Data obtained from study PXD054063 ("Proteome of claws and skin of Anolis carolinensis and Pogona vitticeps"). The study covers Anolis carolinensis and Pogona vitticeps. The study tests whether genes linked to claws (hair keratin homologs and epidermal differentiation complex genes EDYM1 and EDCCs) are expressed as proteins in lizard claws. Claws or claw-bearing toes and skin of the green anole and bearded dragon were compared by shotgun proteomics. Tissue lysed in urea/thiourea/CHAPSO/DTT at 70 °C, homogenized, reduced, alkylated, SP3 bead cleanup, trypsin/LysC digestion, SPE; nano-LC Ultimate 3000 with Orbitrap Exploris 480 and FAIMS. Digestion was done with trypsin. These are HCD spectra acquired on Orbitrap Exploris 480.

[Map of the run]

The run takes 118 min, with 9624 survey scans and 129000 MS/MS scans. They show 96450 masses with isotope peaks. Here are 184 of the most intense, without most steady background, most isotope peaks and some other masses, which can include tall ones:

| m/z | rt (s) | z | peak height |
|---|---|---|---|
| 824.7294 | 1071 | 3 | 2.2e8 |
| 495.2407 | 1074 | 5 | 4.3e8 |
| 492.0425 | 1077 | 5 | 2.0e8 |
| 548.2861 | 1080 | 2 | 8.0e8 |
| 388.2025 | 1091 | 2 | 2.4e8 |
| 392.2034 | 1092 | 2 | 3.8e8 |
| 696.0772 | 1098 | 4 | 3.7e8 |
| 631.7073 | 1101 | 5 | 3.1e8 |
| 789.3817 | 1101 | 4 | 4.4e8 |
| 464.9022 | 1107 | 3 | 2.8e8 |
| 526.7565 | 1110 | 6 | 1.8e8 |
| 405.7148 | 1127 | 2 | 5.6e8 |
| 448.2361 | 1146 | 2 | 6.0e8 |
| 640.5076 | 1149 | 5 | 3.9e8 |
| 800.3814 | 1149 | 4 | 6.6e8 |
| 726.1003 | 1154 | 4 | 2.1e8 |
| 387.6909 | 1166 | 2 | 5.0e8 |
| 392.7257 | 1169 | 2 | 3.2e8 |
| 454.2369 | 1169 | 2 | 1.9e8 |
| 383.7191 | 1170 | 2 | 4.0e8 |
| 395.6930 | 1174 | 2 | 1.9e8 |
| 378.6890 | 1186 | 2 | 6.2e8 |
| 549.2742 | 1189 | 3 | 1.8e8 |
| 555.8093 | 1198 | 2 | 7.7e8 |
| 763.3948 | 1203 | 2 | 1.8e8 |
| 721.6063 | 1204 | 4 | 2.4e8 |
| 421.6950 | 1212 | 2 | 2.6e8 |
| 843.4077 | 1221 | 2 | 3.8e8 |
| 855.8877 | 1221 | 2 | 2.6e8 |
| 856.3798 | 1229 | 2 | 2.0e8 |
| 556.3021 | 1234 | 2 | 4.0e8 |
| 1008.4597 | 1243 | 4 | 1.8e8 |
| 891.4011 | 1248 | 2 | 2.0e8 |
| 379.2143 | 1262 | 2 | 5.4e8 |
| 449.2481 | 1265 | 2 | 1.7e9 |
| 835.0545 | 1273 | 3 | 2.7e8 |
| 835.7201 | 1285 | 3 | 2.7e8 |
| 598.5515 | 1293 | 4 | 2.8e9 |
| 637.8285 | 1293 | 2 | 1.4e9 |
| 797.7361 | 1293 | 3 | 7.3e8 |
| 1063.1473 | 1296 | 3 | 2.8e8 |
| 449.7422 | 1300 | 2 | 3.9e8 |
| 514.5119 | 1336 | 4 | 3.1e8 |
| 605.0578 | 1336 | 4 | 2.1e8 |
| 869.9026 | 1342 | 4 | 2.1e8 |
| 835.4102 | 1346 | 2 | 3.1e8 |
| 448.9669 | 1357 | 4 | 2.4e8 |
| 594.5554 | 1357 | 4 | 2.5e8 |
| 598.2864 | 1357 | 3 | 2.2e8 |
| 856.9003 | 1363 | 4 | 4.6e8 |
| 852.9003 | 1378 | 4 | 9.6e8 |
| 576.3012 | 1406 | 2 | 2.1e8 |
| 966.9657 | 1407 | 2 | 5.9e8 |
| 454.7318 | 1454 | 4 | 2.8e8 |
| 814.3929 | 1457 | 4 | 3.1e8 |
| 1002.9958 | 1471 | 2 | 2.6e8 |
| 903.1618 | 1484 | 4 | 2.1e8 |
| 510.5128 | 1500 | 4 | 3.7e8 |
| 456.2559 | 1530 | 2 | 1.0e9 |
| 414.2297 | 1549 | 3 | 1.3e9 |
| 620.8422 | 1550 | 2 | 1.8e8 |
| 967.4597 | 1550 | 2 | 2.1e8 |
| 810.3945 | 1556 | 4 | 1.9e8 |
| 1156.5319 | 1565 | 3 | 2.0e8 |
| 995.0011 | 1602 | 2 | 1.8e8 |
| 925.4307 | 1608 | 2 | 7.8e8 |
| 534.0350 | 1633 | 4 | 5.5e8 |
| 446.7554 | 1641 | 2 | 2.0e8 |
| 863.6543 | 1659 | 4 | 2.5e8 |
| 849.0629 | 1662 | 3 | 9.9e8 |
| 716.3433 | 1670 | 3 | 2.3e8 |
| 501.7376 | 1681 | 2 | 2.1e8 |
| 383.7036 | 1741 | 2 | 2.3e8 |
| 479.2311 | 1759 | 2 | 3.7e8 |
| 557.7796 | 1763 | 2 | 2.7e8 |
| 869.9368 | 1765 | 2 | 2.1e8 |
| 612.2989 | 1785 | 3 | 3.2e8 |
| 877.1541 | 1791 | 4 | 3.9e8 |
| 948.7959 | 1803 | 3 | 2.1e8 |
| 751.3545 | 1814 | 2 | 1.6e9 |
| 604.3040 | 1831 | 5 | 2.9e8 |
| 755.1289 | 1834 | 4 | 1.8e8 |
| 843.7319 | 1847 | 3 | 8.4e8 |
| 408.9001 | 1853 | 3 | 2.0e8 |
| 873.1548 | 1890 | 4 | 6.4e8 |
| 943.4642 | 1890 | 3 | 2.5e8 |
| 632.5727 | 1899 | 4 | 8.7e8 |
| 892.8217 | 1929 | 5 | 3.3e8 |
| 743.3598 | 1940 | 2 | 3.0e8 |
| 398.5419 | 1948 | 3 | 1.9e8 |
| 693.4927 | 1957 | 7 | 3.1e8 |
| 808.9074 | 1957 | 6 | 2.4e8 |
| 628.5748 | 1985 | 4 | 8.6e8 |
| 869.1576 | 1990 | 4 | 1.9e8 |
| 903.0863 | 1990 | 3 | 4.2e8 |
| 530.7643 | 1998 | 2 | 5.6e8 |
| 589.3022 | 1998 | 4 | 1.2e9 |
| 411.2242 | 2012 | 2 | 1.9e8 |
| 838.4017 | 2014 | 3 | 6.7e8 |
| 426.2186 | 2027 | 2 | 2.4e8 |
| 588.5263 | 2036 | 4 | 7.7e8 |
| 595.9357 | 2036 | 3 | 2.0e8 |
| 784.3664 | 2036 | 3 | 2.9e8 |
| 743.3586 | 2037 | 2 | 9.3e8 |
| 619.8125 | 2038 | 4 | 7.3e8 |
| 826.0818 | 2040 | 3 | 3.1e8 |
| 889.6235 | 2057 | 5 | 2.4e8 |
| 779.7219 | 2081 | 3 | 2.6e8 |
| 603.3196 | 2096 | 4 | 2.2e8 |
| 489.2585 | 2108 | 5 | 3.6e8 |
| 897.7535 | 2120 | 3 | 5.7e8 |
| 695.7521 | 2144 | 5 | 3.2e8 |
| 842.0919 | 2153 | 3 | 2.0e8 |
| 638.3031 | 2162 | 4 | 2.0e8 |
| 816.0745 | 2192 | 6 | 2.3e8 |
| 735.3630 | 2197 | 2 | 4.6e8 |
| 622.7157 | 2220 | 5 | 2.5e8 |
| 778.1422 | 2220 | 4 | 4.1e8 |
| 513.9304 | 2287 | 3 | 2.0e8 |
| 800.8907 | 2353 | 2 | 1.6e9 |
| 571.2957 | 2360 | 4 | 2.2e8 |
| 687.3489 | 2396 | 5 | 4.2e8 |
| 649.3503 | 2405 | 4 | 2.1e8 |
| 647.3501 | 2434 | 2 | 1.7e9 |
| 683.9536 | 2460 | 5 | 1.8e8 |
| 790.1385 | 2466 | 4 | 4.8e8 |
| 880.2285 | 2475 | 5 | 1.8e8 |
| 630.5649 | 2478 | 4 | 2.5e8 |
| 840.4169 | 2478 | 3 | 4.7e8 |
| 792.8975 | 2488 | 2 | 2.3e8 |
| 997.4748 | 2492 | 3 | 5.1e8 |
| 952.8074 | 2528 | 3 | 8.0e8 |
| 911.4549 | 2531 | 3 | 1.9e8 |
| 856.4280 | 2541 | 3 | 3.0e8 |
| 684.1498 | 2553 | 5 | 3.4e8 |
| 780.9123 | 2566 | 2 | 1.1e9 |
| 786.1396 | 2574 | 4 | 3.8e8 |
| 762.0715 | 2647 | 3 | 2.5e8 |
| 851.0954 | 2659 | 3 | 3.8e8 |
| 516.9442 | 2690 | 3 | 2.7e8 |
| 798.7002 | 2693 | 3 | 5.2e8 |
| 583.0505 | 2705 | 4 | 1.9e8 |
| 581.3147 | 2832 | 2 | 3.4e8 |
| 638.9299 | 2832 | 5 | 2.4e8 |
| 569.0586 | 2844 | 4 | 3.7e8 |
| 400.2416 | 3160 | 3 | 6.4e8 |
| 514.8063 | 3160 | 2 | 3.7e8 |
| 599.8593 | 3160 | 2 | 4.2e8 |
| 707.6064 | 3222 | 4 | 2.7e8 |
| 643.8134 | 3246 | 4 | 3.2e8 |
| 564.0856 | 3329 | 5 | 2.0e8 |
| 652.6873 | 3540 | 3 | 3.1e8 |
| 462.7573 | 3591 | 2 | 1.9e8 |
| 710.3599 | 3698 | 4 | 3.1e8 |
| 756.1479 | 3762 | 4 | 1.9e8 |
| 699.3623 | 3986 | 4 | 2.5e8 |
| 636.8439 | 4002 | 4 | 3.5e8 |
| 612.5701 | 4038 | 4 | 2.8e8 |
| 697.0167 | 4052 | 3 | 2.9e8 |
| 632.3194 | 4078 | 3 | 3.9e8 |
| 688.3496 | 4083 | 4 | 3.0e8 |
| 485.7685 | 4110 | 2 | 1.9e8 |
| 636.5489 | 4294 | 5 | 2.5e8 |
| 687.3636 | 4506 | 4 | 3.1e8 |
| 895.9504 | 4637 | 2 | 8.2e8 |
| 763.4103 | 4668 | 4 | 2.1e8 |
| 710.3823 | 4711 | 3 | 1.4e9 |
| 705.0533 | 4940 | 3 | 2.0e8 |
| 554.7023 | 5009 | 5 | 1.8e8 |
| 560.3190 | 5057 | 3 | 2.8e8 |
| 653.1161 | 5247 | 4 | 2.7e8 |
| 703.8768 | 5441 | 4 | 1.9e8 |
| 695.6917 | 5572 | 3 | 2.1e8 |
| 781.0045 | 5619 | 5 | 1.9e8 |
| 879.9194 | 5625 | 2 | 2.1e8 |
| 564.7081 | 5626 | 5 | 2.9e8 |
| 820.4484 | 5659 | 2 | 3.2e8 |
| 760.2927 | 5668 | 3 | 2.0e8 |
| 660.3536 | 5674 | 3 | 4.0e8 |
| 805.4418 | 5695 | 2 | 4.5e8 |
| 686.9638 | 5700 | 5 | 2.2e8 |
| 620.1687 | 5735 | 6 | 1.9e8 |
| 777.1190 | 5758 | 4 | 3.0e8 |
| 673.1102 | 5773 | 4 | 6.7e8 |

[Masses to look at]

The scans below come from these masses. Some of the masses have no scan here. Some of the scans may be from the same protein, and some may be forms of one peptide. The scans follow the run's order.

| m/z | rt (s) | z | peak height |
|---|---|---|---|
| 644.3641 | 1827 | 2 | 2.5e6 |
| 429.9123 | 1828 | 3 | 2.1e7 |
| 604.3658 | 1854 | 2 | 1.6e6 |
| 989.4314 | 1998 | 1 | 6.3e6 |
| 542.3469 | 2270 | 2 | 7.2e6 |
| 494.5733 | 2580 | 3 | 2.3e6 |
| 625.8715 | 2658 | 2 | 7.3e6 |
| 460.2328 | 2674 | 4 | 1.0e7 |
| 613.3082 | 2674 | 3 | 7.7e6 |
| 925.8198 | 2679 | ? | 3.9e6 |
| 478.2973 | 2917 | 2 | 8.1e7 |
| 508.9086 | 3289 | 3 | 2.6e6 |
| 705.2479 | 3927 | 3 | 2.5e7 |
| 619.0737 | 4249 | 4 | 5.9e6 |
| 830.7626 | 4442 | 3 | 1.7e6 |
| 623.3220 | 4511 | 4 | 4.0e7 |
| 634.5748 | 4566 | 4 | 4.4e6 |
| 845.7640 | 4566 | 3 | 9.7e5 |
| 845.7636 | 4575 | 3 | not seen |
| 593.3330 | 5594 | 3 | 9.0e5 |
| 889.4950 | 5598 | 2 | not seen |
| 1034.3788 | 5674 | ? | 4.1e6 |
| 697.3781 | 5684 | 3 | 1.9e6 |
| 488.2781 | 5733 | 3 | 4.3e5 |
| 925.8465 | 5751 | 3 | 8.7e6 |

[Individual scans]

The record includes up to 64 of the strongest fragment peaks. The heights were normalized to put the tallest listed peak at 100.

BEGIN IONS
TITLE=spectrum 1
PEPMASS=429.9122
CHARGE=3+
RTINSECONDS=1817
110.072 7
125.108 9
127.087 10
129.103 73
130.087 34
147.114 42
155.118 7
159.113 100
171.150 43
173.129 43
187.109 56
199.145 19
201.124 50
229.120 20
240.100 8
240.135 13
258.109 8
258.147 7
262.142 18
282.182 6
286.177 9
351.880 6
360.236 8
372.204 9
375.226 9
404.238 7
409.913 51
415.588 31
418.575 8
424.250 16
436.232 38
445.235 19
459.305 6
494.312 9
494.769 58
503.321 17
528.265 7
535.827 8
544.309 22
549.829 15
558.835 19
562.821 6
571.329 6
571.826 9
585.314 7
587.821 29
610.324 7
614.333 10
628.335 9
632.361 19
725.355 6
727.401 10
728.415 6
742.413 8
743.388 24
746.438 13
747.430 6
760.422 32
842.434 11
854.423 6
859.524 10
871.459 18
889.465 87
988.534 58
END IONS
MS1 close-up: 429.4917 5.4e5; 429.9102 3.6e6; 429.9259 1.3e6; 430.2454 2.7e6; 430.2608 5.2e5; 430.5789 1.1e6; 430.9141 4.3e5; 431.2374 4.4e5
Call: LSVVEQEKIDK
Match probability: 0.80
Not ruled out: ISVVEQEKIDK, probability 0.15
These differ only by I and L, which have the same mass.
Protein: Beta-enolase (ENO3, A0ABM5EJR9)
Annotated peaks (best match):
* 129.103 = y1-H2O
* 130.087 = y1-NH3
* 147.114 = y1
* 159.113 = internal-SV-CO
* 171.150 = internal-VV-CO
* 173.129 = a2
* 187.109 = internal-SV
* 199.145 = internal-VV
* 201.124 = b2
* 229.120 = internal-VE
* 240.100 = internal-EQ-H2O
* 240.135 = internal-EK-H2O
* 258.109 = internal-EQ
* 258.147 = internal-EK
* 262.142 = y2
* 282.182 = b3-H2O
* 286.177 = internal-SVV
* 372.204 = y6-NH3++
* 375.226 = y3
* 436.232 = y7-H2O++
* 445.235 = y7++
* 494.769 = y8++
* 503.321 = y4
* 544.309 = y9++
* 587.821 = y10++
* 632.361 = y5
* 742.413 = y6-H2O
* 760.422 = y6
* 871.459 = y7-H2O
* 889.465 = y7
* 988.534 = y8

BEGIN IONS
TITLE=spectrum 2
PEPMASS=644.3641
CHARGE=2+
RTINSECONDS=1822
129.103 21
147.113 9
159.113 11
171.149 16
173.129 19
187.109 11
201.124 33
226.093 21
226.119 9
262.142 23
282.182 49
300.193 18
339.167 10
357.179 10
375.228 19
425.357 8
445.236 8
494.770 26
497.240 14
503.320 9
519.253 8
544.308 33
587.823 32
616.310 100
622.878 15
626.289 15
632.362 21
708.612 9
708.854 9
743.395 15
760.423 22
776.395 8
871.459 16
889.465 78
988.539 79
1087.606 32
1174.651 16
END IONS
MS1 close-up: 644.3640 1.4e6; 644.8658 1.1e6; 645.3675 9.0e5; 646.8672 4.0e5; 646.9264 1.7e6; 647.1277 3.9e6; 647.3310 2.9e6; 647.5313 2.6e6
Call: LSVVEQEKIDK
Match probability: 0.80
Not ruled out: ISVVEQEKIDK, probability 0.15
These differ only by I and L, which have the same mass.
Protein: Beta-enolase (ENO3, A0ABM5EJR9)
Annotated peaks (best match):
* 129.103 = y1-H2O
* 147.113 = y1
* 159.113 = internal-SV-CO
* 173.129 = a2
* 187.109 = internal-SV
* 201.124 = b2
* 262.142 = y2
* 282.182 = b3-H2O
* 300.193 = b3
* 339.167 = internal-VEQ-H2O
* 357.179 = internal-VEQ
* 375.228 = y3
* 445.236 = y7++
* 494.770 = y8++
* 503.320 = y4
* 544.308 = y9++
* 587.823 = y10++
* 632.362 = y5
* 743.395 = y6-NH3
* 760.423 = y6
* 871.459 = y7-H2O
* 889.465 = y7
* 988.539 = y8
* 1087.606 = y9
* 1174.651 = y10

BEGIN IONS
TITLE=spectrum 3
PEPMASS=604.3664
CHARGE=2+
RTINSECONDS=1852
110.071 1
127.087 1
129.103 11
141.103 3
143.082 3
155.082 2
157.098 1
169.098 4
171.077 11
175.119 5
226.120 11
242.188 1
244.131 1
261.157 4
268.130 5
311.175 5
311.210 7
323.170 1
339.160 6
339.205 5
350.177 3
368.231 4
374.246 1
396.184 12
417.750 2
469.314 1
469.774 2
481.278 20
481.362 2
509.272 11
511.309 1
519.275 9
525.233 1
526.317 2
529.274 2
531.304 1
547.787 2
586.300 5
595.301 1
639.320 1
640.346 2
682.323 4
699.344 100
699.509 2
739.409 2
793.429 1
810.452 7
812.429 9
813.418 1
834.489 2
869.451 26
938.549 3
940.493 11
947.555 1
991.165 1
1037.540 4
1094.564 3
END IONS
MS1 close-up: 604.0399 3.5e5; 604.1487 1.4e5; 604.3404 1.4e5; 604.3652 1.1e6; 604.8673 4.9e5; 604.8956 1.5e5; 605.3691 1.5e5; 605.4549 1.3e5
Call: GVLKAVEHINK
Match probability: 0.90
Not ruled out: none found
Protein: Beta-enolase (ENO3, A0ABM5EJR9)
Annotated peaks:
* 110.071 = H immonium
* 129.103 = a2
* 157.098 = b2
* 242.188 = a3
* 244.131 = y2-NH3
* 261.157 = y2
* 374.246 = y3
* 417.750 = b8++
* 469.314 = b5
* 469.774 = y8++
* 511.309 = y4
* 526.317 = y9++
* 531.304 = b10++
* 640.346 = y5
* 739.409 = y6
* 793.429 = y7-NH3
* 810.452 = y7
* 834.489 = b8
* 938.549 = y8
* 947.555 = b9

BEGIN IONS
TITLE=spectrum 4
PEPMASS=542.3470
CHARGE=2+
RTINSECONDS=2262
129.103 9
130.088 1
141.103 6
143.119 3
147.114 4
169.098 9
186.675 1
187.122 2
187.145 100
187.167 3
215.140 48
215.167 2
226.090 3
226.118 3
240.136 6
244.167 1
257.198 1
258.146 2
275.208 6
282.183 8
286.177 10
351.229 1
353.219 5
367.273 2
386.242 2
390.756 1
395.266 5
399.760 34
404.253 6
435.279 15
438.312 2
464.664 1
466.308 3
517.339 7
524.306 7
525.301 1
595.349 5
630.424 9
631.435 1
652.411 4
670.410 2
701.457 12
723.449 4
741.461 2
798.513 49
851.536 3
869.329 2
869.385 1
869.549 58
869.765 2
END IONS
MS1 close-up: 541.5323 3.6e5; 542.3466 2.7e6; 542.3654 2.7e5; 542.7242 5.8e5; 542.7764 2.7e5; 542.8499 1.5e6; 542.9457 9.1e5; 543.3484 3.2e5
Call: TIAPALIEKK
Match probability: 0.99
Not ruled out: none found
Protein: Beta-enolase (ENO3, A0ABM5EJR9)
Annotated peaks:
* 129.103 = y1-H2O
* 130.088 = y1-NH3
* 141.103 = internal-AP-CO
* 147.114 = y1
* 169.098 = internal-AP
* 187.145 = a2
* 215.140 = b2
* 240.136 = internal-APA
* 257.198 = y2-H2O
* 258.146 = internal-EK
* 275.208 = y2
* 282.183 = internal-IAP
* 286.177 = b3
* 351.229 = y6++
* 353.219 = internal-IAPA
* 386.242 = y3-H2O
* 390.756 = y7-H2O++
* 395.266 = internal-PALI
* 399.760 = y7++
* 404.253 = y3
* 435.279 = y8++
* 517.339 = y4
* 630.424 = y5
* 652.411 = internal-PALIEK
* 701.457 = y6
* 798.513 = y7
* 851.536 = y8-H2O
* 869.549 = y8

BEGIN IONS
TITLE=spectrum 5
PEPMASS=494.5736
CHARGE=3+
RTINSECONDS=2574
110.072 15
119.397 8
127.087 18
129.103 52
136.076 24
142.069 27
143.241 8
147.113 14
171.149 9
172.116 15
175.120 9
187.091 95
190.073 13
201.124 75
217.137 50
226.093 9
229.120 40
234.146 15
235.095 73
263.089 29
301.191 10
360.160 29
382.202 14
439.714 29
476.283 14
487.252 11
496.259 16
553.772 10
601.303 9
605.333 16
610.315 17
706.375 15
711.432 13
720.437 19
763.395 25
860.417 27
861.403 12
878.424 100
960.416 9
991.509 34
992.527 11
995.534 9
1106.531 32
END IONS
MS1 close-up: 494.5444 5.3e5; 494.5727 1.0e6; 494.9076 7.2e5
Call: MMIDLDGTENKSK
Match probability: 0.99
Not ruled out: none found
Protein: Beta-enolase (ENO3, A0ABM5EJR9)
Annotated peaks:
* 129.103 = y1-H2O
* 147.113 = y1
* 201.124 = internal-ID-CO
* 229.120 = internal-ID
* 234.146 = y2
* 235.095 = a2
* 263.089 = b2
* 360.160 = internal-MID
* 382.202 = y7++
* 439.714 = y8++
* 476.283 = y4
* 487.252 = y9-H2O++
* 496.259 = y9++
* 553.772 = y10++
* 601.303 = y11-H2O++
* 605.333 = y5
* 610.315 = y11++
* 706.375 = y6
* 763.395 = y7
* 860.417 = y8-H2O
* 861.403 = y8-NH3
* 878.424 = y8
* 991.509 = y9
* 1106.531 = y10

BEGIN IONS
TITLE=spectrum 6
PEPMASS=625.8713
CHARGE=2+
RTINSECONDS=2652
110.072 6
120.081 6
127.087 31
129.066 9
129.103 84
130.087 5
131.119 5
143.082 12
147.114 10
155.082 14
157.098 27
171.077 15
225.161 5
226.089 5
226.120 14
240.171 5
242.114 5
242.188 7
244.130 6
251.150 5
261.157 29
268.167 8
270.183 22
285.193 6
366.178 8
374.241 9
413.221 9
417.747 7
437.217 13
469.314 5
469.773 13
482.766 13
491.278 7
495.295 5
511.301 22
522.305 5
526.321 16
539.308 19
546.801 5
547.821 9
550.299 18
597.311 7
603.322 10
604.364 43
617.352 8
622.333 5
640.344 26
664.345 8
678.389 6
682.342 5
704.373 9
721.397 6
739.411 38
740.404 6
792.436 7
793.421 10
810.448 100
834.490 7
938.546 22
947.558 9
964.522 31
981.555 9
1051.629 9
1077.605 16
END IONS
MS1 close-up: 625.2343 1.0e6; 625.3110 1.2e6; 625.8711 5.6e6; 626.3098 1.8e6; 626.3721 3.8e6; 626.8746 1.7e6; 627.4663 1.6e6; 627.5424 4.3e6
Compared with scan 3, the neutral mass is about 43.01 Da heavier. The peaks in common include that scan's b2, y2, y3, y4, y5, y6 and y7. Moved by the same mass, divided by the ion's charge: scan 3's y8 to 981.555, y8++ to 491.278, y9++ to 547.821.
Call: GVLK[Carbamyl]AVEHINK
Match probability: 0.90
Not ruled out: none found
Protein: Beta-enolase (ENO3, A0ABM5EJR9)
Annotated peaks:
* 110.072 = H immonium
* 129.103 = a2
* 130.087 = y1-NH3
* 147.114 = y1
* 157.098 = b2
* 242.188 = a3
* 244.130 = y2-NH3
* 251.150 = internal-HI
* 261.157 = y2
* 270.183 = b3
* 285.193 = internal-LK[Carbamyl]
* 366.178 = internal-VEH
* 374.241 = y3
* 437.217 = internal-AVEH
* 482.766 = y8-NH3++
* 491.278 = y8++
* 495.295 = b5-NH3
* 511.301 = y4
* 539.308 = y9-NH3++
* 547.821 = y9++
* 617.352 = parent-NH3++
* 622.333 = y5-H2O
* 640.344 = y5
* 721.397 = y6-H2O
* 739.411 = y6
* 792.436 = y7-H2O
* 793.421 = y7-NH3
* 810.448 = y7
* 964.522 = y8-NH3
* 981.555 = y8
* 1077.605 = y9-NH3

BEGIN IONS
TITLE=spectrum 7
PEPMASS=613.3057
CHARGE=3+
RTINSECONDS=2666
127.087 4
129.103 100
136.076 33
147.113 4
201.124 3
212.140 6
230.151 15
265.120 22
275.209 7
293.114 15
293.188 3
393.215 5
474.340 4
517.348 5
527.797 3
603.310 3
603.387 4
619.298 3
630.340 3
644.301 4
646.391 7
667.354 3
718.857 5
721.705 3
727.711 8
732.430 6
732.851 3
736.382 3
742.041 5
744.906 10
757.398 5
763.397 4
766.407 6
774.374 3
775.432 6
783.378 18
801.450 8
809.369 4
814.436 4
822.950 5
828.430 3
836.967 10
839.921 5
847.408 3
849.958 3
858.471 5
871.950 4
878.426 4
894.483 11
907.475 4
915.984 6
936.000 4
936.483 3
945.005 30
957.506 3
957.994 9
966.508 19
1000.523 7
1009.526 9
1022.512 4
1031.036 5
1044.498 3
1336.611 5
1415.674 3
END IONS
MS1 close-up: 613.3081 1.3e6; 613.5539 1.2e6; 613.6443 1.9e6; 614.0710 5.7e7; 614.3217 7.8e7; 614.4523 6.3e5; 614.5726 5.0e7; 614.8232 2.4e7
Against scan 5, this peptide measures about 356.20 Da heavier. Recurring here: scan 5's y1, y7 and y8. Moved by the same mass: scan 5's b2 to 619.298 (b5 here).
Call: IDKMMIDLDGTENKSK
Match probability: 0.90
Not ruled out: none found
Protein: Beta-enolase (ENO3, A0ABM5EJR9)
Annotated peaks:
* 129.103 = y1-H2O
* 147.113 = y1
* 201.124 = a2
* 619.298 = b5
* 763.397 = y7
* 847.408 = b7
* 878.426 = y8

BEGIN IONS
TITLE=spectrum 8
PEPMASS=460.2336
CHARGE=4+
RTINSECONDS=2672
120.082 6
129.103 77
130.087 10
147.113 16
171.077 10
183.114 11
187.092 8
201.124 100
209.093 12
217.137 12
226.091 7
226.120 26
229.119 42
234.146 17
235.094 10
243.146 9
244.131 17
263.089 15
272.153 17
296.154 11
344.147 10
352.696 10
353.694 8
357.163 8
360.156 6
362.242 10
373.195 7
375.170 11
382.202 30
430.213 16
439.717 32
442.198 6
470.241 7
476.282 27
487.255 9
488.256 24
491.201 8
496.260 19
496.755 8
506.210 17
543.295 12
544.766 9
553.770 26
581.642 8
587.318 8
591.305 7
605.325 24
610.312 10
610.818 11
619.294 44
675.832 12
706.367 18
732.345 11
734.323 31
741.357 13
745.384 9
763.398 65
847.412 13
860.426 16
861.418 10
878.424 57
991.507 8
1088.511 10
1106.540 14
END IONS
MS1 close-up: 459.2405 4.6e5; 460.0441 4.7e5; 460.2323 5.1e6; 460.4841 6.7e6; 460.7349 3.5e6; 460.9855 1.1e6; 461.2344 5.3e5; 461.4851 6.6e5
The same neutral mass as scan 7, in a different charge state and at about the same time. The peaks in common include scan 7's b5, b7, y1, y7 and y8.
Call: IDKMMIDLDGTENKSK
Match probability: 0.99
Not ruled out: none found
Protein: Beta-enolase (ENO3, A0ABM5EJR9)
Annotated peaks:
* 129.103 = y1-H2O
* 130.087 = y1-NH3
* 147.113 = y1
* 201.124 = a2
* 229.119 = b2
* 234.146 = y2
* 235.094 = internal-MM-CO
* 243.146 = internal-NK
* 244.131 = internal-DK
* 263.089 = internal-MM
* 344.147 = internal-DLD
* 353.694 = y6++
* 362.242 = y3
* 373.195 = y7-H2O++
* 375.170 = internal-DKM
* 382.202 = y7++
* 439.717 = y8++
* 470.241 = b4-H2O
* 476.282 = y4
* 487.255 = y9-H2O++
* 488.256 = b4
* 491.201 = internal-MMID
* 496.260 = y9++
* 506.210 = internal-DKMM
* 544.766 = y10-H2O++
* 553.770 = y10++
* 587.318 = y5-H2O
* 591.305 = a5
* 605.325 = y5
* 610.312 = y11++
* 610.818 = y11++ isotope
* 619.294 = b5
* 675.832 = y12++
* 706.367 = y6
* 732.345 = y13-H2O++
* 741.357 = y13++
* 745.384 = y7-H2O
* 763.398 = y7
* 847.412 = b7
* 860.426 = y8-H2O
* 878.424 = y8
* 991.507 = y9
* 1088.511 = y10-H2O
* 1106.540 = y10

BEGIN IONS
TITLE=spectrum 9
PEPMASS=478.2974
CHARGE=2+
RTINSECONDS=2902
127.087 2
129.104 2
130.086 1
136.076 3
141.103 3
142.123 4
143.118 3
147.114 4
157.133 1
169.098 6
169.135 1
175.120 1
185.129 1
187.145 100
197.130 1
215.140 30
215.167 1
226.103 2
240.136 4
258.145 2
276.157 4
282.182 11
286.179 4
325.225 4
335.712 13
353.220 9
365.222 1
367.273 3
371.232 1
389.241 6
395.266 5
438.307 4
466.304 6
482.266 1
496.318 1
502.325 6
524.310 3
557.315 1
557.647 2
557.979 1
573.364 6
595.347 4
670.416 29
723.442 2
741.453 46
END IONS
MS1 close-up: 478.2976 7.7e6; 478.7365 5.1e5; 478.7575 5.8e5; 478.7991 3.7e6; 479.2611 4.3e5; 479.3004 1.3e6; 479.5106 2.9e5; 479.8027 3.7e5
Compared with scan 4, the neutral mass is about 128.10 Da lighter. The peaks in common include that scan's b2, b3 and y1. Shifted by that mass: that scan's y3 to 276.157 (y2 here), y4 to 389.241 (y3 here), y5 to 502.325 (y4 here), y6 to 573.364 (y5 here), y7 to 670.416 (y6 here).
Call: TIAPALIEK
Match probability: 0.99
Not ruled out: none found
Protein: Beta-enolase (ENO3, A0ABM5EJR9)
Annotated peaks:
* 129.104 = y1-H2O
* 130.086 = y1-NH3
* 141.103 = internal-AP-CO
* 147.114 = y1
* 157.133 = internal-IA-CO
* 169.098 = internal-AP
* 185.129 = internal-IA
* 187.145 = a2
* 197.130 = b2-H2O
* 215.140 = b2
* 240.136 = internal-APA
* 258.145 = y2-H2O
* 276.157 = y2
* 282.182 = internal-IAP
* 286.179 = b3
* 335.712 = y6++
* 353.220 = internal-IAPA
* 365.222 = b4-H2O
* 371.232 = y7++
* 389.241 = y3
* 395.266 = internal-PALI
* 502.325 = y4
* 524.310 = internal-PALIE
* 573.364 = y5
* 670.416 = y6
* 723.442 = y7-H2O
* 741.453 = y7

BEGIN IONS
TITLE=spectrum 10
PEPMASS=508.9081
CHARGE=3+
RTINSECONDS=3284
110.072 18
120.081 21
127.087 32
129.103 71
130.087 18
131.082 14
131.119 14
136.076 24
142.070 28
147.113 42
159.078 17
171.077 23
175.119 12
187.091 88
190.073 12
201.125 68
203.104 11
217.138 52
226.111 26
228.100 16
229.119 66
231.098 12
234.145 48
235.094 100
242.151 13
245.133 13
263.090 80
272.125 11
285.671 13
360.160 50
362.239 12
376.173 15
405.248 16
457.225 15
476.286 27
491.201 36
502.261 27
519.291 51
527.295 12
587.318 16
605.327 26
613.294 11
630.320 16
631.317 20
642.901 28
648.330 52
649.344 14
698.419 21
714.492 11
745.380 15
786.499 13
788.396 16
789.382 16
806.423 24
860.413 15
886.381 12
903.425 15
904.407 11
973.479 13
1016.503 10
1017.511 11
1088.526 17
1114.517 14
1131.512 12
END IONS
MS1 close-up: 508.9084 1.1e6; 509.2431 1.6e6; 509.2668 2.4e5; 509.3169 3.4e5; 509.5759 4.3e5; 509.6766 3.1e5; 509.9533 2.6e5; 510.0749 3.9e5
Compared with scan 5, the neutral mass is about 43.00 Da heavier. The peaks in common include that scan's b2, y1 and y2. Shifted by that mass: that scan's y4 to 519.291, y5 to 648.330.
Call: MMIDLDGTENK[Carbamyl]SK
Match probability: 0.90
Not ruled out: none found
Protein: Beta-enolase (ENO3, A0ABM5EJR9)
Annotated peaks:
* 129.103 = y1-H2O
* 130.087 = y1-NH3
* 147.113 = y1
* 234.145 = y2
* 235.094 = a2
* 263.090 = b2
* 360.160 = internal-MID
* 376.173 = b3
* 405.248 = y3
* 491.201 = b4
* 502.261 = y4-NH3
* 519.291 = y4
* 630.320 = y5-H2O
* 648.330 = y5
* 788.396 = y7-H2O
* 789.382 = y7-NH3
* 903.425 = y8-H2O
* 904.407 = y8-NH3
* 1016.503 = y9-H2O
* 1017.511 = y9-H2O isotope

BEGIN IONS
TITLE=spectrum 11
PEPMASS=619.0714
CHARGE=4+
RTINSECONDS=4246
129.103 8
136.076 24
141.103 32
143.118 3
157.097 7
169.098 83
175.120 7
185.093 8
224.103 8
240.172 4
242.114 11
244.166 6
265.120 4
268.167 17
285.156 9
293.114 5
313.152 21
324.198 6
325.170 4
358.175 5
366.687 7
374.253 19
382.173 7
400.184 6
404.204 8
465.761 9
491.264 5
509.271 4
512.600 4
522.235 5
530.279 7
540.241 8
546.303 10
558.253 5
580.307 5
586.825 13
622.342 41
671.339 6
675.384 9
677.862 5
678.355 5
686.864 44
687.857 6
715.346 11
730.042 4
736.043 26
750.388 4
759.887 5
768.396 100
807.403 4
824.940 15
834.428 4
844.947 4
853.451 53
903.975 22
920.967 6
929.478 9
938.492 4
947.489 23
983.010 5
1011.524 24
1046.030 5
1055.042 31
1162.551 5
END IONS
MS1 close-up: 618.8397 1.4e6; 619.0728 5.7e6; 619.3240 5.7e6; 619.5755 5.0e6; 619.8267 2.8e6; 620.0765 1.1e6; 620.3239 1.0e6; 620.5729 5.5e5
Call: [Delta:H(2)C(2)]-AAVPSGASTGIYEALELRDGDKAR
Match probability: 0.85
Not ruled out: none found
Protein: Beta-enolase (ENO3, A0ABM5EJR9)
Annotated peaks:
* 136.076 = Y immonium
* 141.103 = a2
* 157.097 = internal-PS-CO
* 169.098 = b2
* 175.120 = y1
* 185.093 = internal-PS
* 224.103 = internal-PSG-H2O
* 240.172 = a3
* 242.114 = internal-PSG
* 265.120 = internal-YE-CO
* 268.167 = b3
* 293.114 = internal-YE
* 313.152 = internal-PSGA
* 374.253 = y3
* 400.184 = internal-PSGAS
* 465.761 = y8++
* 491.264 = b6-H2O
* 509.271 = b6
* 512.600 = y13+++
* 530.279 = y9++
* 546.303 = y5
* 580.307 = b7
* 586.825 = y10++
* 622.342 = y11++
* 677.862 = y12-H2O++
* 678.355 = y12-NH3++
* 686.864 = y12++
* 736.043 = y21+++
* 750.388 = b9-H2O
* 759.887 = y13-NH3++
* 768.396 = b9
* 807.403 = b10-H2O
* 824.940 = y14++
* 844.947 = y15-NH3++
* 853.451 = y15++
* 903.975 = y16++
* 938.492 = b11
* 947.489 = y17++
* 983.010 = y18++
* 1011.524 = y19++
* 1046.030 = y20-H2O++
* 1055.042 = y20++

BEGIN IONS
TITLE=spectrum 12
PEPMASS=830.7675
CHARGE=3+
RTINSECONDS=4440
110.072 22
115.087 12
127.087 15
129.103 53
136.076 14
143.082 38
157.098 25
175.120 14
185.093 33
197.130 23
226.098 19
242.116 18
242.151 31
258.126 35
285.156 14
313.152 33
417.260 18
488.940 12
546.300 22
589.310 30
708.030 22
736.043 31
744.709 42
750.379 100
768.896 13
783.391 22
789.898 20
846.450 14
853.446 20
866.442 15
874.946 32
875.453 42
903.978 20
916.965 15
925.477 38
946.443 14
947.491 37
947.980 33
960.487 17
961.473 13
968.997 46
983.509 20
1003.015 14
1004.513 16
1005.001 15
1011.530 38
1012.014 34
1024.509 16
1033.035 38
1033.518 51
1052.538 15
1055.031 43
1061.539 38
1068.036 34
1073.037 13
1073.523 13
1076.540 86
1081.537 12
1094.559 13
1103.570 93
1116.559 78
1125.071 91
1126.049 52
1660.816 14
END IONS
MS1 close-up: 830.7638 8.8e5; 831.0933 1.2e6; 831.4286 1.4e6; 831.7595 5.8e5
Call: AAVPSGASTGIYEALELRDGDK[Carbamyl]AR
Match probability: 0.85
Not ruled out: none found
Protein: Beta-enolase (ENO3, A0ABM5EJR9)
Annotated peaks:
* 115.087 = a2
* 136.076 = Y immonium
* 143.082 = b2
* 175.120 = y1
* 242.116 = internal-PSG
* 242.151 = b3
* 313.152 = internal-PSGA
* 417.260 = y3
* 589.310 = y5
* 750.379 = y21+++
* 789.898 = y13++
* 846.450 = y14++
* 866.442 = y15-NH3++
* 874.946 = y15++
* 875.453 = y15++ isotope
* 916.965 = y16-NH3++
* 925.477 = y16++
* 960.487 = y17-NH3++
* 968.997 = y17++
* 1004.513 = y18++
* 1024.509 = y19-NH3++
* 1033.035 = y19++
* 1068.036 = y20-NH3++
* 1076.540 = y20++
* 1116.559 = y21-NH3++
* 1125.071 = y21++

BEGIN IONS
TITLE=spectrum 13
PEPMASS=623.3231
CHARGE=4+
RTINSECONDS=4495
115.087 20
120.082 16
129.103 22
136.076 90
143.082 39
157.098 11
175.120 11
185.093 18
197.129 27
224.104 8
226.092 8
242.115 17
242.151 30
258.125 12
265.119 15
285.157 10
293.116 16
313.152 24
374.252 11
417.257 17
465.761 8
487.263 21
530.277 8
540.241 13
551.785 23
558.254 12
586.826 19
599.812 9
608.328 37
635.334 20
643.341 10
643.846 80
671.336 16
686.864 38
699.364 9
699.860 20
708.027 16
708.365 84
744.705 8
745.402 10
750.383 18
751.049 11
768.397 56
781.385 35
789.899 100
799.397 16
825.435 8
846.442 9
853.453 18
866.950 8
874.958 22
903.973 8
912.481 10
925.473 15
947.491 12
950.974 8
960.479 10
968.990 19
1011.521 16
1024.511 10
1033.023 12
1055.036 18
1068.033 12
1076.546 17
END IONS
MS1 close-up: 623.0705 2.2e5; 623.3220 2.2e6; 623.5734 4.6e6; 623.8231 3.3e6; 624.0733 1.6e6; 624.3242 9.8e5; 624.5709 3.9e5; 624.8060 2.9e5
The same neutral mass as scan 12, in a different charge state. Recurring here: scan 12's y13++, y14++, y15++, y16++, y17++, y19++, y20++ and y21+++.
Call: AAVPSGASTGIYEALELRDGDK[Carbamyl]AR
Match probability: 0.80
Not ruled out: none found
Protein: Beta-enolase (ENO3, A0ABM5EJR9), if the peptide is right
Annotated peaks:
* 115.087 = a2
* 136.076 = Y immonium
* 143.082 = b2
* 157.098 = internal-PS-CO
* 175.120 = y1
* 185.093 = internal-PS
* 197.129 = internal-VP
* 224.104 = internal-PSG-H2O
* 242.115 = internal-PSG
* 242.151 = b3
* 265.119 = internal-YE-CO
* 293.116 = internal-YE
* 313.152 = internal-PSGA
* 417.257 = y3
* 487.263 = y8++
* 551.785 = y9++
* 599.812 = y10-NH3++
* 608.328 = y10++
* 635.334 = y11-NH3++
* 643.846 = y11++
* 699.364 = y12-H2O++
* 699.860 = y12-NH3++
* 708.365 = y12++
* 750.383 = y21+++
* 781.385 = b10-H2O
* 789.899 = y13++
* 799.397 = b10
* 846.442 = y14++
* 874.958 = y15++
* 912.481 = b11
* 925.473 = y16++
* 960.479 = y17-NH3++
* 968.990 = y17++
* 1024.511 = y19-NH3++
* 1033.023 = y19++
* 1068.033 = y20-NH3++
* 1076.546 = y20++

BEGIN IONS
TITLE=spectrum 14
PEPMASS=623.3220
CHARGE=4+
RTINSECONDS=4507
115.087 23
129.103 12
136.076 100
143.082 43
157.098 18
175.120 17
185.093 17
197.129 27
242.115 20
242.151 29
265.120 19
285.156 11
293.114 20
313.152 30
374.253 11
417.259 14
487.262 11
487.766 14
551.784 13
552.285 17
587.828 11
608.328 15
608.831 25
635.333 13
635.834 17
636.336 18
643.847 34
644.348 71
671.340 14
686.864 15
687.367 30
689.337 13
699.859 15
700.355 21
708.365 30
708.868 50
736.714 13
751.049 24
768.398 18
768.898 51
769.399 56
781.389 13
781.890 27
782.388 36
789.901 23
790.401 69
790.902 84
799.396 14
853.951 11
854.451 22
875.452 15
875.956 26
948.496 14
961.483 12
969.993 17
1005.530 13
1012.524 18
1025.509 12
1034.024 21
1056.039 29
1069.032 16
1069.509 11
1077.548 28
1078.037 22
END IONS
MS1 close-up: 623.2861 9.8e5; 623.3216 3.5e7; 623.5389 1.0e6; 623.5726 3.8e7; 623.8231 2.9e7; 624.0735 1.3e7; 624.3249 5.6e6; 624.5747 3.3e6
Call: AAVPSGASTGIYEALELRDGDK[Carbamyl]AR
Match probability: 0.35
Not ruled out: none found
Protein: Beta-enolase (ENO3, A0ABM5EJR9), if the peptide is right
Annotated peaks:
* 115.087 = a2
* 136.076 = Y immonium
* 143.082 = b2
* 175.120 = y1
* 242.115 = internal-PSG
* 242.151 = b3
* 313.152 = internal-PSGA
* 417.259 = y3
* 487.262 = y8++
* 551.784 = y9++
* 552.285 = y9++ isotope
* 608.328 = y10++
* 635.333 = y11-NH3++
* 635.834 = y11-NH3++ isotope
* 636.336 = y11-NH3++ 2nd isotope
* 643.847 = y11++
* 699.859 = y12-NH3++
* 700.355 = y12-NH3++ isotope
* 708.365 = y12++
* 708.868 = y12++ isotope
* 781.389 = b10-H2O
* 789.901 = y13++
* 799.396 = b10

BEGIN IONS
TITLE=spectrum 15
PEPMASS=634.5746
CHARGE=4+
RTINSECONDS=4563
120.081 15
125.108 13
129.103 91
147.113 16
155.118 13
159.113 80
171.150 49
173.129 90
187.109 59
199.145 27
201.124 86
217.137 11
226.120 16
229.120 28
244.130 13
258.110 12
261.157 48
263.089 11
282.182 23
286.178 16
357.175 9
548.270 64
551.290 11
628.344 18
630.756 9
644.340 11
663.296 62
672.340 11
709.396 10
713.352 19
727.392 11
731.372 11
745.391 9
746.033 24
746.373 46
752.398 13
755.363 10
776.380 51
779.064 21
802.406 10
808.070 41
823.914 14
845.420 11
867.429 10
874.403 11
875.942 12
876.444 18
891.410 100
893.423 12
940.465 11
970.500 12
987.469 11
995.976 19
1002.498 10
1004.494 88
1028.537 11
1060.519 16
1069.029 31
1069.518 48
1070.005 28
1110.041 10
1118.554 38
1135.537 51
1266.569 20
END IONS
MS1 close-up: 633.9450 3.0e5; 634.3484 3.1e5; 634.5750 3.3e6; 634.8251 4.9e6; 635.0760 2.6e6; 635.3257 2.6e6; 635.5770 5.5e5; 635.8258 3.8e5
Call: LSVVEQEKIDKMMIDLDGTENK
Match probability: 0.99
Not ruled out: none found
Protein: Beta-enolase (ENO3, A0ABM5EJR9)
Annotated peaks:
* 129.103 = y1-H2O
* 147.113 = y1
* 159.113 = internal-SV-CO
* 171.150 = internal-VV-CO
* 173.129 = a2
* 187.109 = internal-SV
* 199.145 = internal-VV
* 201.124 = b2
* 229.120 = internal-VE
* 244.130 = y2-NH3
* 258.110 = internal-EQ
* 261.157 = y2
* 263.089 = internal-MM
* 282.182 = b3-H2O
* 286.178 = internal-SVV
* 548.270 = y5
* 663.296 = y6
* 746.033 = y19+++
* 746.373 = y19+++ isotope
* 776.380 = y7
* 779.064 = y20+++
* 808.070 = y21+++
* 867.429 = y15-NH3++
* 875.942 = y15++
* 876.444 = y15++ isotope
* 891.410 = y8
* 940.465 = y16++
* 987.469 = y9-NH3
* 995.976 = y17-NH3++
* 1004.494 = y9
* 1110.041 = y19-NH3++
* 1118.554 = y19++
* 1135.537 = y10
* 1266.569 = y11

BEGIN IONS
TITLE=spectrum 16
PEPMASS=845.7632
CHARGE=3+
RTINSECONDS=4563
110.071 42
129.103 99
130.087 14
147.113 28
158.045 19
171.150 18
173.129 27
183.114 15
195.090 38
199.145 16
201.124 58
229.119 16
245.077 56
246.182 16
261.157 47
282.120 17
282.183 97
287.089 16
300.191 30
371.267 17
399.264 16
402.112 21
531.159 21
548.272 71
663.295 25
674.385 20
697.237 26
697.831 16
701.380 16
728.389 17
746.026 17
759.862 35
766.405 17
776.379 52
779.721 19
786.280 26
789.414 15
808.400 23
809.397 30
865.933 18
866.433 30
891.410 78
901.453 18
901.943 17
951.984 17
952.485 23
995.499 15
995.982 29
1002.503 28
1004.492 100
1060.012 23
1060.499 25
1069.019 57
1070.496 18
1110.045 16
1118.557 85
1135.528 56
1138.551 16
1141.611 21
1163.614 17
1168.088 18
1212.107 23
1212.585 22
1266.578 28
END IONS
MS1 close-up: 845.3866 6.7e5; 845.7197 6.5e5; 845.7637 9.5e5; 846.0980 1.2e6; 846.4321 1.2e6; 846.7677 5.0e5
The same neutral mass as scan 15, at another charge and at about the same time. Shared peaks include that scan's y5, y6, y7, y8, y9, y10, y11 and y19++.
Call: LSVVEQEKIDKMMIDLDGTENK
Match probability: 0.99
Not ruled out: none found
Protein: Beta-enolase (ENO3, A0ABM5EJR9)
Annotated peaks:
* 129.103 = y1-H2O
* 130.087 = y1-NH3
* 147.113 = y1
* 171.150 = internal-VV-CO
* 173.129 = a2
* 183.114 = b2-H2O
* 199.145 = internal-VV
* 201.124 = b2
* 229.119 = internal-VE
* 261.157 = y2
* 282.183 = b3-H2O
* 300.191 = b3
* 371.267 = a4
* 399.264 = b4
* 548.272 = y5
* 663.295 = y6
* 697.831 = y12++
* 766.405 = b13++
* 776.379 = y7
* 891.410 = y8
* 995.499 = y17-H2O++
* 995.982 = y17-NH3++
* 1004.492 = y9
* 1060.012 = y18-H2O++
* 1060.499 = y18-NH3++
* 1069.019 = y18++
* 1110.045 = y19-NH3++
* 1118.557 = y19++
* 1135.528 = y10
* 1141.611 = b10
* 1168.088 = y20++
* 1266.578 = y11

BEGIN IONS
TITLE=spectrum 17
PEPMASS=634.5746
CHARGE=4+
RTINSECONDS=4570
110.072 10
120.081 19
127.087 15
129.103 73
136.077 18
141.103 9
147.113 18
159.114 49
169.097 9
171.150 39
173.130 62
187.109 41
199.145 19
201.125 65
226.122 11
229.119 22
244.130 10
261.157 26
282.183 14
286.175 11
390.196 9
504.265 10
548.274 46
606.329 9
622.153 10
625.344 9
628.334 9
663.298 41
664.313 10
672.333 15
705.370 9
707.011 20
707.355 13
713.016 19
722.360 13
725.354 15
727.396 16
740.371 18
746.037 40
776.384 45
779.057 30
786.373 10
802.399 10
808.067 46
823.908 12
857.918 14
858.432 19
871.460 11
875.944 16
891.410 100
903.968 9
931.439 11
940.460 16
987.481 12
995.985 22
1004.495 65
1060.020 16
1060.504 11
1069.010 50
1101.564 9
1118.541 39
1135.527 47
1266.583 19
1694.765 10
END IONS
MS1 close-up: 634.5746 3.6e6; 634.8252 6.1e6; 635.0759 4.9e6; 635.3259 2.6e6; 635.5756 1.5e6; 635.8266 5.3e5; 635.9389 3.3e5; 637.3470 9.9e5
Same precursor as scan 15 and at about the same time. Shared peaks include scan 15's y10, y11, y15++, y16++, y19++, y19+++, y20+++ and y21+++.
Call: LSVVEQEKIDKMMIDLDGTENK
Match probability: 0.99
Not ruled out: none found
Protein: Beta-enolase (ENO3, A0ABM5EJR9)
Annotated peaks:
* 129.103 = y1-H2O
* 147.113 = y1
* 159.114 = internal-SV-CO
* 169.097 = internal-SV-H2O
* 171.150 = internal-VV-CO
* 173.130 = a2
* 187.109 = internal-SV
* 199.145 = internal-VV
* 201.125 = b2
* 229.119 = internal-VE
* 244.130 = y2-NH3
* 261.157 = y2
* 282.183 = b3-H2O
* 286.175 = internal-SVV
* 390.196 = y3
* 548.274 = y5
* 663.298 = y6
* 713.016 = y18+++
* 746.037 = y19+++
* 776.384 = y7
* 779.057 = y20+++
* 808.067 = y21+++
* 871.460 = b15-H2O++
* 875.944 = y15++
* 891.410 = y8
* 940.460 = y16++
* 987.481 = y9-NH3
* 995.985 = y17-NH3++
* 1004.495 = y9
* 1060.020 = y18-H2O++
* 1060.504 = y18-NH3++
* 1069.010 = y18++
* 1118.541 = y19++
* 1135.527 = y10
* 1266.583 = y11

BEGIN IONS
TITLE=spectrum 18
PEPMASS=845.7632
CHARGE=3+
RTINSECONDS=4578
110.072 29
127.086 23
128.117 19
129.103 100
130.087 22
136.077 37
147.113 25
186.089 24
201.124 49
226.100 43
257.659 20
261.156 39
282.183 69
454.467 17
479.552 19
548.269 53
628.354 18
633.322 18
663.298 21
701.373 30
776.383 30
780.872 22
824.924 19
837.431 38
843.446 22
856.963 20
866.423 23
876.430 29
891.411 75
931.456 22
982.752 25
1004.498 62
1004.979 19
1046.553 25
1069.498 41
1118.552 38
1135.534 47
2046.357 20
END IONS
The same precursor as scan 16 and at about the same time. Shared peaks include scan 16's y2, y5, y6, y7, y8, y9, y10 and y19++.
Call: LSVVEQEKIDKMMIDLDGTENK
Match probability: 0.90
Not ruled out: none found
Protein: Beta-enolase (ENO3, A0ABM5EJR9)
Annotated peaks:
* 129.103 = y1-H2O
* 130.087 = y1-NH3
* 147.113 = y1
* 201.124 = b2
* 261.156 = y2
* 282.183 = b3-H2O
* 548.269 = y5
* 663.298 = y6
* 776.383 = y7
* 891.411 = y8
* 931.456 = y16-H2O++
* 1004.498 = y9
* 1118.552 = y19++
* 1135.534 = y10

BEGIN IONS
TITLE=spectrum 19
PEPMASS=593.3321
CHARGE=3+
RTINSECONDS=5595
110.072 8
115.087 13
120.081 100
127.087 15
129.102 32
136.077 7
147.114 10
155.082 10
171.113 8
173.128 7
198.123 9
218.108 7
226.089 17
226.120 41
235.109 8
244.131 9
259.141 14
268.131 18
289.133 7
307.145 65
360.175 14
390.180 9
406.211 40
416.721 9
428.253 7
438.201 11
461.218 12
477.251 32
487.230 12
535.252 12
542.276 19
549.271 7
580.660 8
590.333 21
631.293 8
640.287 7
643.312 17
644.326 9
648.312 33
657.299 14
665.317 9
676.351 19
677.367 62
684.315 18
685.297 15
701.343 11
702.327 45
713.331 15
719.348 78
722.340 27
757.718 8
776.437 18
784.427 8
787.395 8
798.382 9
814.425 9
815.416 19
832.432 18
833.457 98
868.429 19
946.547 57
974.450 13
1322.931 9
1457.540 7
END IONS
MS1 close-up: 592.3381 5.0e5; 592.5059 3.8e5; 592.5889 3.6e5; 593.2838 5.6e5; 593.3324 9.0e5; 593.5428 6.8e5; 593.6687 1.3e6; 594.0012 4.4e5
Call: SK[Carbamyl]FGANAILGVSLAVC[Carbamidomethyl]K
Match probability: 0.85
Not ruled out: none found
Protein: Beta-enolase (ENO3, A0ABM5EJR9)
Annotated peaks:
* 120.081 = F immonium
* 129.102 = y1-H2O
* 147.114 = y1
* 171.113 = internal-LG
* 226.120 = internal-GVS-H2O
* 244.131 = internal-GVS
* 259.141 = b2
* 289.133 = y2-H2O
* 307.145 = y2
* 360.175 = b7++
* 390.180 = internal-FGAN
* 406.211 = b3
* 416.721 = b8++
* 477.251 = y4
* 590.333 = y5
* 631.293 = b6-NH3
* 648.312 = b6
* 677.367 = y6
* 701.343 = b7-H2O
* 702.327 = b7-NH3
* 719.348 = b7
* 776.437 = y7
* 814.425 = b8-H2O
* 815.416 = b8-NH3
* 832.432 = b8
* 833.457 = y8
* 946.547 = y9

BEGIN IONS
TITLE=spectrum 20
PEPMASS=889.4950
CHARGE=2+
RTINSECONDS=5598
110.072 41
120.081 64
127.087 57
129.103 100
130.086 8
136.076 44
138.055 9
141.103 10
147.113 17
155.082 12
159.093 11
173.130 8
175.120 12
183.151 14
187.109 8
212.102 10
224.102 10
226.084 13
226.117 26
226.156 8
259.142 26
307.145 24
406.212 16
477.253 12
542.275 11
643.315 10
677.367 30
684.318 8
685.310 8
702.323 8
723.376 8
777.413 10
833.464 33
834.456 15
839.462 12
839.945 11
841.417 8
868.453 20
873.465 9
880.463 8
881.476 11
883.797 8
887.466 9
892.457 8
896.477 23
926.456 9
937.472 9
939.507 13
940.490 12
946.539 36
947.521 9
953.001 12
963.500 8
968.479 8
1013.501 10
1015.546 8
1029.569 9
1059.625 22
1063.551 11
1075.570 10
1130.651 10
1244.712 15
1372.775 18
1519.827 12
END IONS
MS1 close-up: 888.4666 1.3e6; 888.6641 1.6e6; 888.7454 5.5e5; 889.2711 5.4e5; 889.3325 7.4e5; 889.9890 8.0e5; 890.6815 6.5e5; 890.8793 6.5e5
Same neutral mass as scan 19, in a different charge state and at about the same time. The peaks in common include scan 19's b2, b3, y1, y2, y4, y6, y8 and y9.
Call: SK[Carbamyl]FGANAILGVSLAVC[Carbamidomethyl]K
Match probability: 0.90
Not ruled out: none found
Protein: Beta-enolase (ENO3, A0ABM5EJR9)
Annotated peaks:
* 120.081 = F immonium
* 129.103 = y1-H2O
* 130.086 = y1-NH3
* 147.113 = y1
* 259.142 = b2
* 307.145 = y2
* 406.212 = b3
* 477.253 = y4
* 677.367 = y6
* 702.323 = b7-NH3
* 833.464 = y8
* 880.463 = parent-H2O++
* 946.539 = y9
* 1059.625 = y10
* 1130.651 = y11
* 1244.712 = y12
* 1372.775 = b14
* 1519.827 = y15

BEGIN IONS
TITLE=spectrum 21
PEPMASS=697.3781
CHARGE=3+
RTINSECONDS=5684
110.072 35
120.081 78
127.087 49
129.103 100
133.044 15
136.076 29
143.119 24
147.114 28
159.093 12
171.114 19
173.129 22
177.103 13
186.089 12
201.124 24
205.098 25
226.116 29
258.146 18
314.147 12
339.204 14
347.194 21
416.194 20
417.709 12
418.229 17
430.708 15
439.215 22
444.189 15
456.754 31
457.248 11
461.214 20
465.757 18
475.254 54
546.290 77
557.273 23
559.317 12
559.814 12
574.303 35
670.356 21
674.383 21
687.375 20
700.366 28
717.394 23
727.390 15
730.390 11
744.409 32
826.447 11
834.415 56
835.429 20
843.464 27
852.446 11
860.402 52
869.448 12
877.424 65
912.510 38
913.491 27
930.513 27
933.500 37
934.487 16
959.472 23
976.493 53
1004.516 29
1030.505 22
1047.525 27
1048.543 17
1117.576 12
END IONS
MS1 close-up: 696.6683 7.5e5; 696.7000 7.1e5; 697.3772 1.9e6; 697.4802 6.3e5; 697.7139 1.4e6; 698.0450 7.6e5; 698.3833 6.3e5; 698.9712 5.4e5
Call: FGANAILGVSLAVC[Carbamidomethyl]K[Carbamyl]AGAAEK
Match probability: 0.90
Not ruled out: none found
Protein: Beta-enolase (ENO3, A0ABM5EJR9)
Annotated peaks:
* 120.081 = F immonium
* 129.103 = y1-H2O
* 133.044 = C(cam) immonium
* 143.119 = internal-LG-CO
* 147.114 = y1
* 171.114 = internal-LG
* 173.129 = internal-SL-CO
* 177.103 = a2
* 186.089 = internal-AN
* 201.124 = internal-SL
* 205.098 = b2
* 258.146 = y2-H2O
* 314.147 = internal-GANA
* 347.194 = y3
* 418.229 = y4
* 430.708 = y8-NH3++
* 439.215 = y8++
* 444.189 = b5-NH3
* 457.248 = y5-H2O
* 461.214 = b5
* 475.254 = y5
* 546.290 = y6
* 557.273 = b6-NH3
* 574.303 = b6
* 670.356 = b7-NH3
* 700.366 = y7-NH3
* 717.394 = y7
* 727.390 = b8-NH3
* 744.409 = b8
* 826.447 = b9-NH3
* 860.402 = y8-NH3
* 877.424 = y8
* 913.491 = b10-NH3
* 930.513 = b10
* 959.472 = y9-NH3
* 976.493 = y9
* 1030.505 = y10-NH3
* 1047.525 = y10

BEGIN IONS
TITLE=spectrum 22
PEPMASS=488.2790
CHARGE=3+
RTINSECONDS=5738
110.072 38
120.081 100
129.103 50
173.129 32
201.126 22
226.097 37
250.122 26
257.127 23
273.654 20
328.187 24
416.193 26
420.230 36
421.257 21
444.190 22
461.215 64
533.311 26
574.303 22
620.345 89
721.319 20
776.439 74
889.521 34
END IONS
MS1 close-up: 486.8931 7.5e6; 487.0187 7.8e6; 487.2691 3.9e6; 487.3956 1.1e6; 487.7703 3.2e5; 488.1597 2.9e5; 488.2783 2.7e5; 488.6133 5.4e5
Against scan 21, this peptide measures about 627.30 Da lighter. Recurring here: that scan's b5 and b6. Shifted by that mass: that scan's y8 to 250.122 (y2 here), y10 to 420.230 (y4 here).
Call: FGANAILGVSLAVCK
Match probability: 0.99
Not ruled out: none found
Protein: Beta-enolase (ENO3, A0ABM5EJR9)
Annotated peaks:
* 120.081 = F immonium
* 129.103 = y1-H2O
* 250.122 = y2
* 257.127 = internal-ANA
* 420.230 = y4
* 444.190 = b5-NH3
* 461.215 = b5
* 533.311 = y5
* 574.303 = b6
* 620.345 = y6
* 776.439 = y8
* 889.521 = y9

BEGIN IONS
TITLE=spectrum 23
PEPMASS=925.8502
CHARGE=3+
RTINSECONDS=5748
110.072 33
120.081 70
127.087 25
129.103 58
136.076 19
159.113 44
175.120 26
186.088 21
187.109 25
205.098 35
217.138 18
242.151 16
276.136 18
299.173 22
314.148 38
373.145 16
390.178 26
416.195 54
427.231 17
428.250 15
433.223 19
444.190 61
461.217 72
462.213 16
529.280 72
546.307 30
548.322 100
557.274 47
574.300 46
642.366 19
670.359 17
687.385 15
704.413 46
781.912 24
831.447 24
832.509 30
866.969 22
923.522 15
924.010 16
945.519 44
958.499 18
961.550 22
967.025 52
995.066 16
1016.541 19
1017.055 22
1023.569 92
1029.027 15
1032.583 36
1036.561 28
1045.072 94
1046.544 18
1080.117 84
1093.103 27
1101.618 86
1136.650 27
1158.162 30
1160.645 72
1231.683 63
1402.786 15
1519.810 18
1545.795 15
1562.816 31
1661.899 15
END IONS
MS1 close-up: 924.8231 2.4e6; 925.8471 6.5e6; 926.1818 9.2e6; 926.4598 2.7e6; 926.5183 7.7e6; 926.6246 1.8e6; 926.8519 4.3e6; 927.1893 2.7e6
Relative to scan 21, this peptide measures about 685.42 Da heavier. The peaks in common include that scan's b2, b5 and b6. Moved by the same mass, divided by the ion's charge: scan 21's y5 to 1160.645 (y11 here), y6 to 1231.683 (y12 here), y7 to 1402.786 (y13 here), y8 to 1562.816 (y14 here), y8++ to 781.912 (y14++ here).
Call: FGANAILGVSLAVC[Carbamidomethyl]K[Carbamyl]AGAAEKGVPLYR
Match probability: 0.90
Not ruled out: none found
Protein: Beta-enolase (ENO3, A0ABM5EJR9)
Annotated peaks:
* 120.081 = F immonium
* 136.076 = Y immonium
* 159.113 = internal-VS-CO
* 175.120 = y1
* 186.088 = internal-AN
* 187.109 = internal-VS
* 205.098 = b2
* 276.136 = b3
* 299.173 = internal-NAI
* 314.148 = internal-GANA
* 390.178 = b4
* 433.223 = a5
* 444.190 = b5-NH3
* 461.217 = b5
* 546.307 = a6
* 548.322 = y4
* 557.274 = b6-NH3
* 574.300 = b6
* 670.359 = b7-NH3
* 687.385 = b7
* 704.413 = y6
* 781.912 = y14++
* 831.447 = y15++
* 832.509 = y7
* 866.969 = y16++
* 961.550 = y8
* 967.025 = y18++
* 1032.583 = y9
* 1036.561 = b21++
* 1045.072 = y20++
* 1093.103 = y21-NH3++
* 1101.618 = y21++
* 1158.162 = y22++
* 1160.645 = y11
* 1231.683 = y12
* 1402.786 = y13
* 1545.795 = y14-NH3
* 1562.816 = y14
* 1661.899 = y15

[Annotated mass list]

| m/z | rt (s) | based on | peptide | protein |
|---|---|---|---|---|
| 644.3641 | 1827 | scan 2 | LSVVEQEKIDK (I or L uncertain) | ENO3 |
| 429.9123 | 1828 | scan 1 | LSVVEQEKIDK (I or L uncertain) | ENO3 |
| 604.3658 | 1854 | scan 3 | GVLKAVEHINK | ENO3 |
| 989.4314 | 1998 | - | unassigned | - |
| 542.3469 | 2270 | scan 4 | TIAPALIEKK | ENO3 |
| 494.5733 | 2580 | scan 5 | MMIDLDGTENKSK | ENO3 |
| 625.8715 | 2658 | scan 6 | GVLK[Carbamyl]AVEHINK | ENO3 |
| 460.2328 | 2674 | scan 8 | IDKMMIDLDGTENKSK | ENO3 |
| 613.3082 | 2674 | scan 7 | IDKMMIDLDGTENKSK | ENO3 |
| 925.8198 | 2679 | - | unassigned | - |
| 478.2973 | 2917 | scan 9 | TIAPALIEK | ENO3 |
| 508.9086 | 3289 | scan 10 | MMIDLDGTENK[Carbamyl]SK | ENO3 |
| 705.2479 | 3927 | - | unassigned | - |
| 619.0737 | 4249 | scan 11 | [Delta:H(2)C(2)]-AAVPSGASTGIYEALELRDGDKAR | ENO3 |
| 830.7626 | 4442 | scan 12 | AAVPSGASTGIYEALELRDGDK[Carbamyl]AR | ENO3 |
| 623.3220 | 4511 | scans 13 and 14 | AAVPSGASTGIYEALELRDGDK[Carbamyl]AR (uncertain) | ENO3, if the peptide is right |
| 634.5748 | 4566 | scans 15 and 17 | LSVVEQEKIDKMMIDLDGTENK | ENO3 |
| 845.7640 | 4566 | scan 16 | LSVVEQEKIDKMMIDLDGTENK | ENO3 |
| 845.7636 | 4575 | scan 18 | LSVVEQEKIDKMMIDLDGTENK | ENO3 |
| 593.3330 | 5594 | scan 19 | SK[Carbamyl]FGANAILGVSLAVC[Carbamidomethyl]K | ENO3 |
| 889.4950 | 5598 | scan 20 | SK[Carbamyl]FGANAILGVSLAVC[Carbamidomethyl]K | ENO3 |
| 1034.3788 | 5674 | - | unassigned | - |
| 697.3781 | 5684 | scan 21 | FGANAILGVSLAVC[Carbamidomethyl]K[Carbamyl]AGAAEK | ENO3 |
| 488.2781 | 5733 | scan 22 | FGANAILGVSLAVCK | ENO3 |
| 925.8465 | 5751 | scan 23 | FGANAILGVSLAVC[Carbamidomethyl]K[Carbamyl]AGAAEKGVPLYR | ENO3 |

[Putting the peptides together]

- Scans 1, 2, 3, 4, 5, 6, 7, 8, 9, 10, 11, 12, 15, 16, 17, 18, 19, 20, 21, 22 and 23: 12 peptides of Beta-enolase (ENO3, A0ABM5EJR9). These scans cover residues 33-56 and 61-132 of its 434 residues. Scans 13 and 14 may belong here too.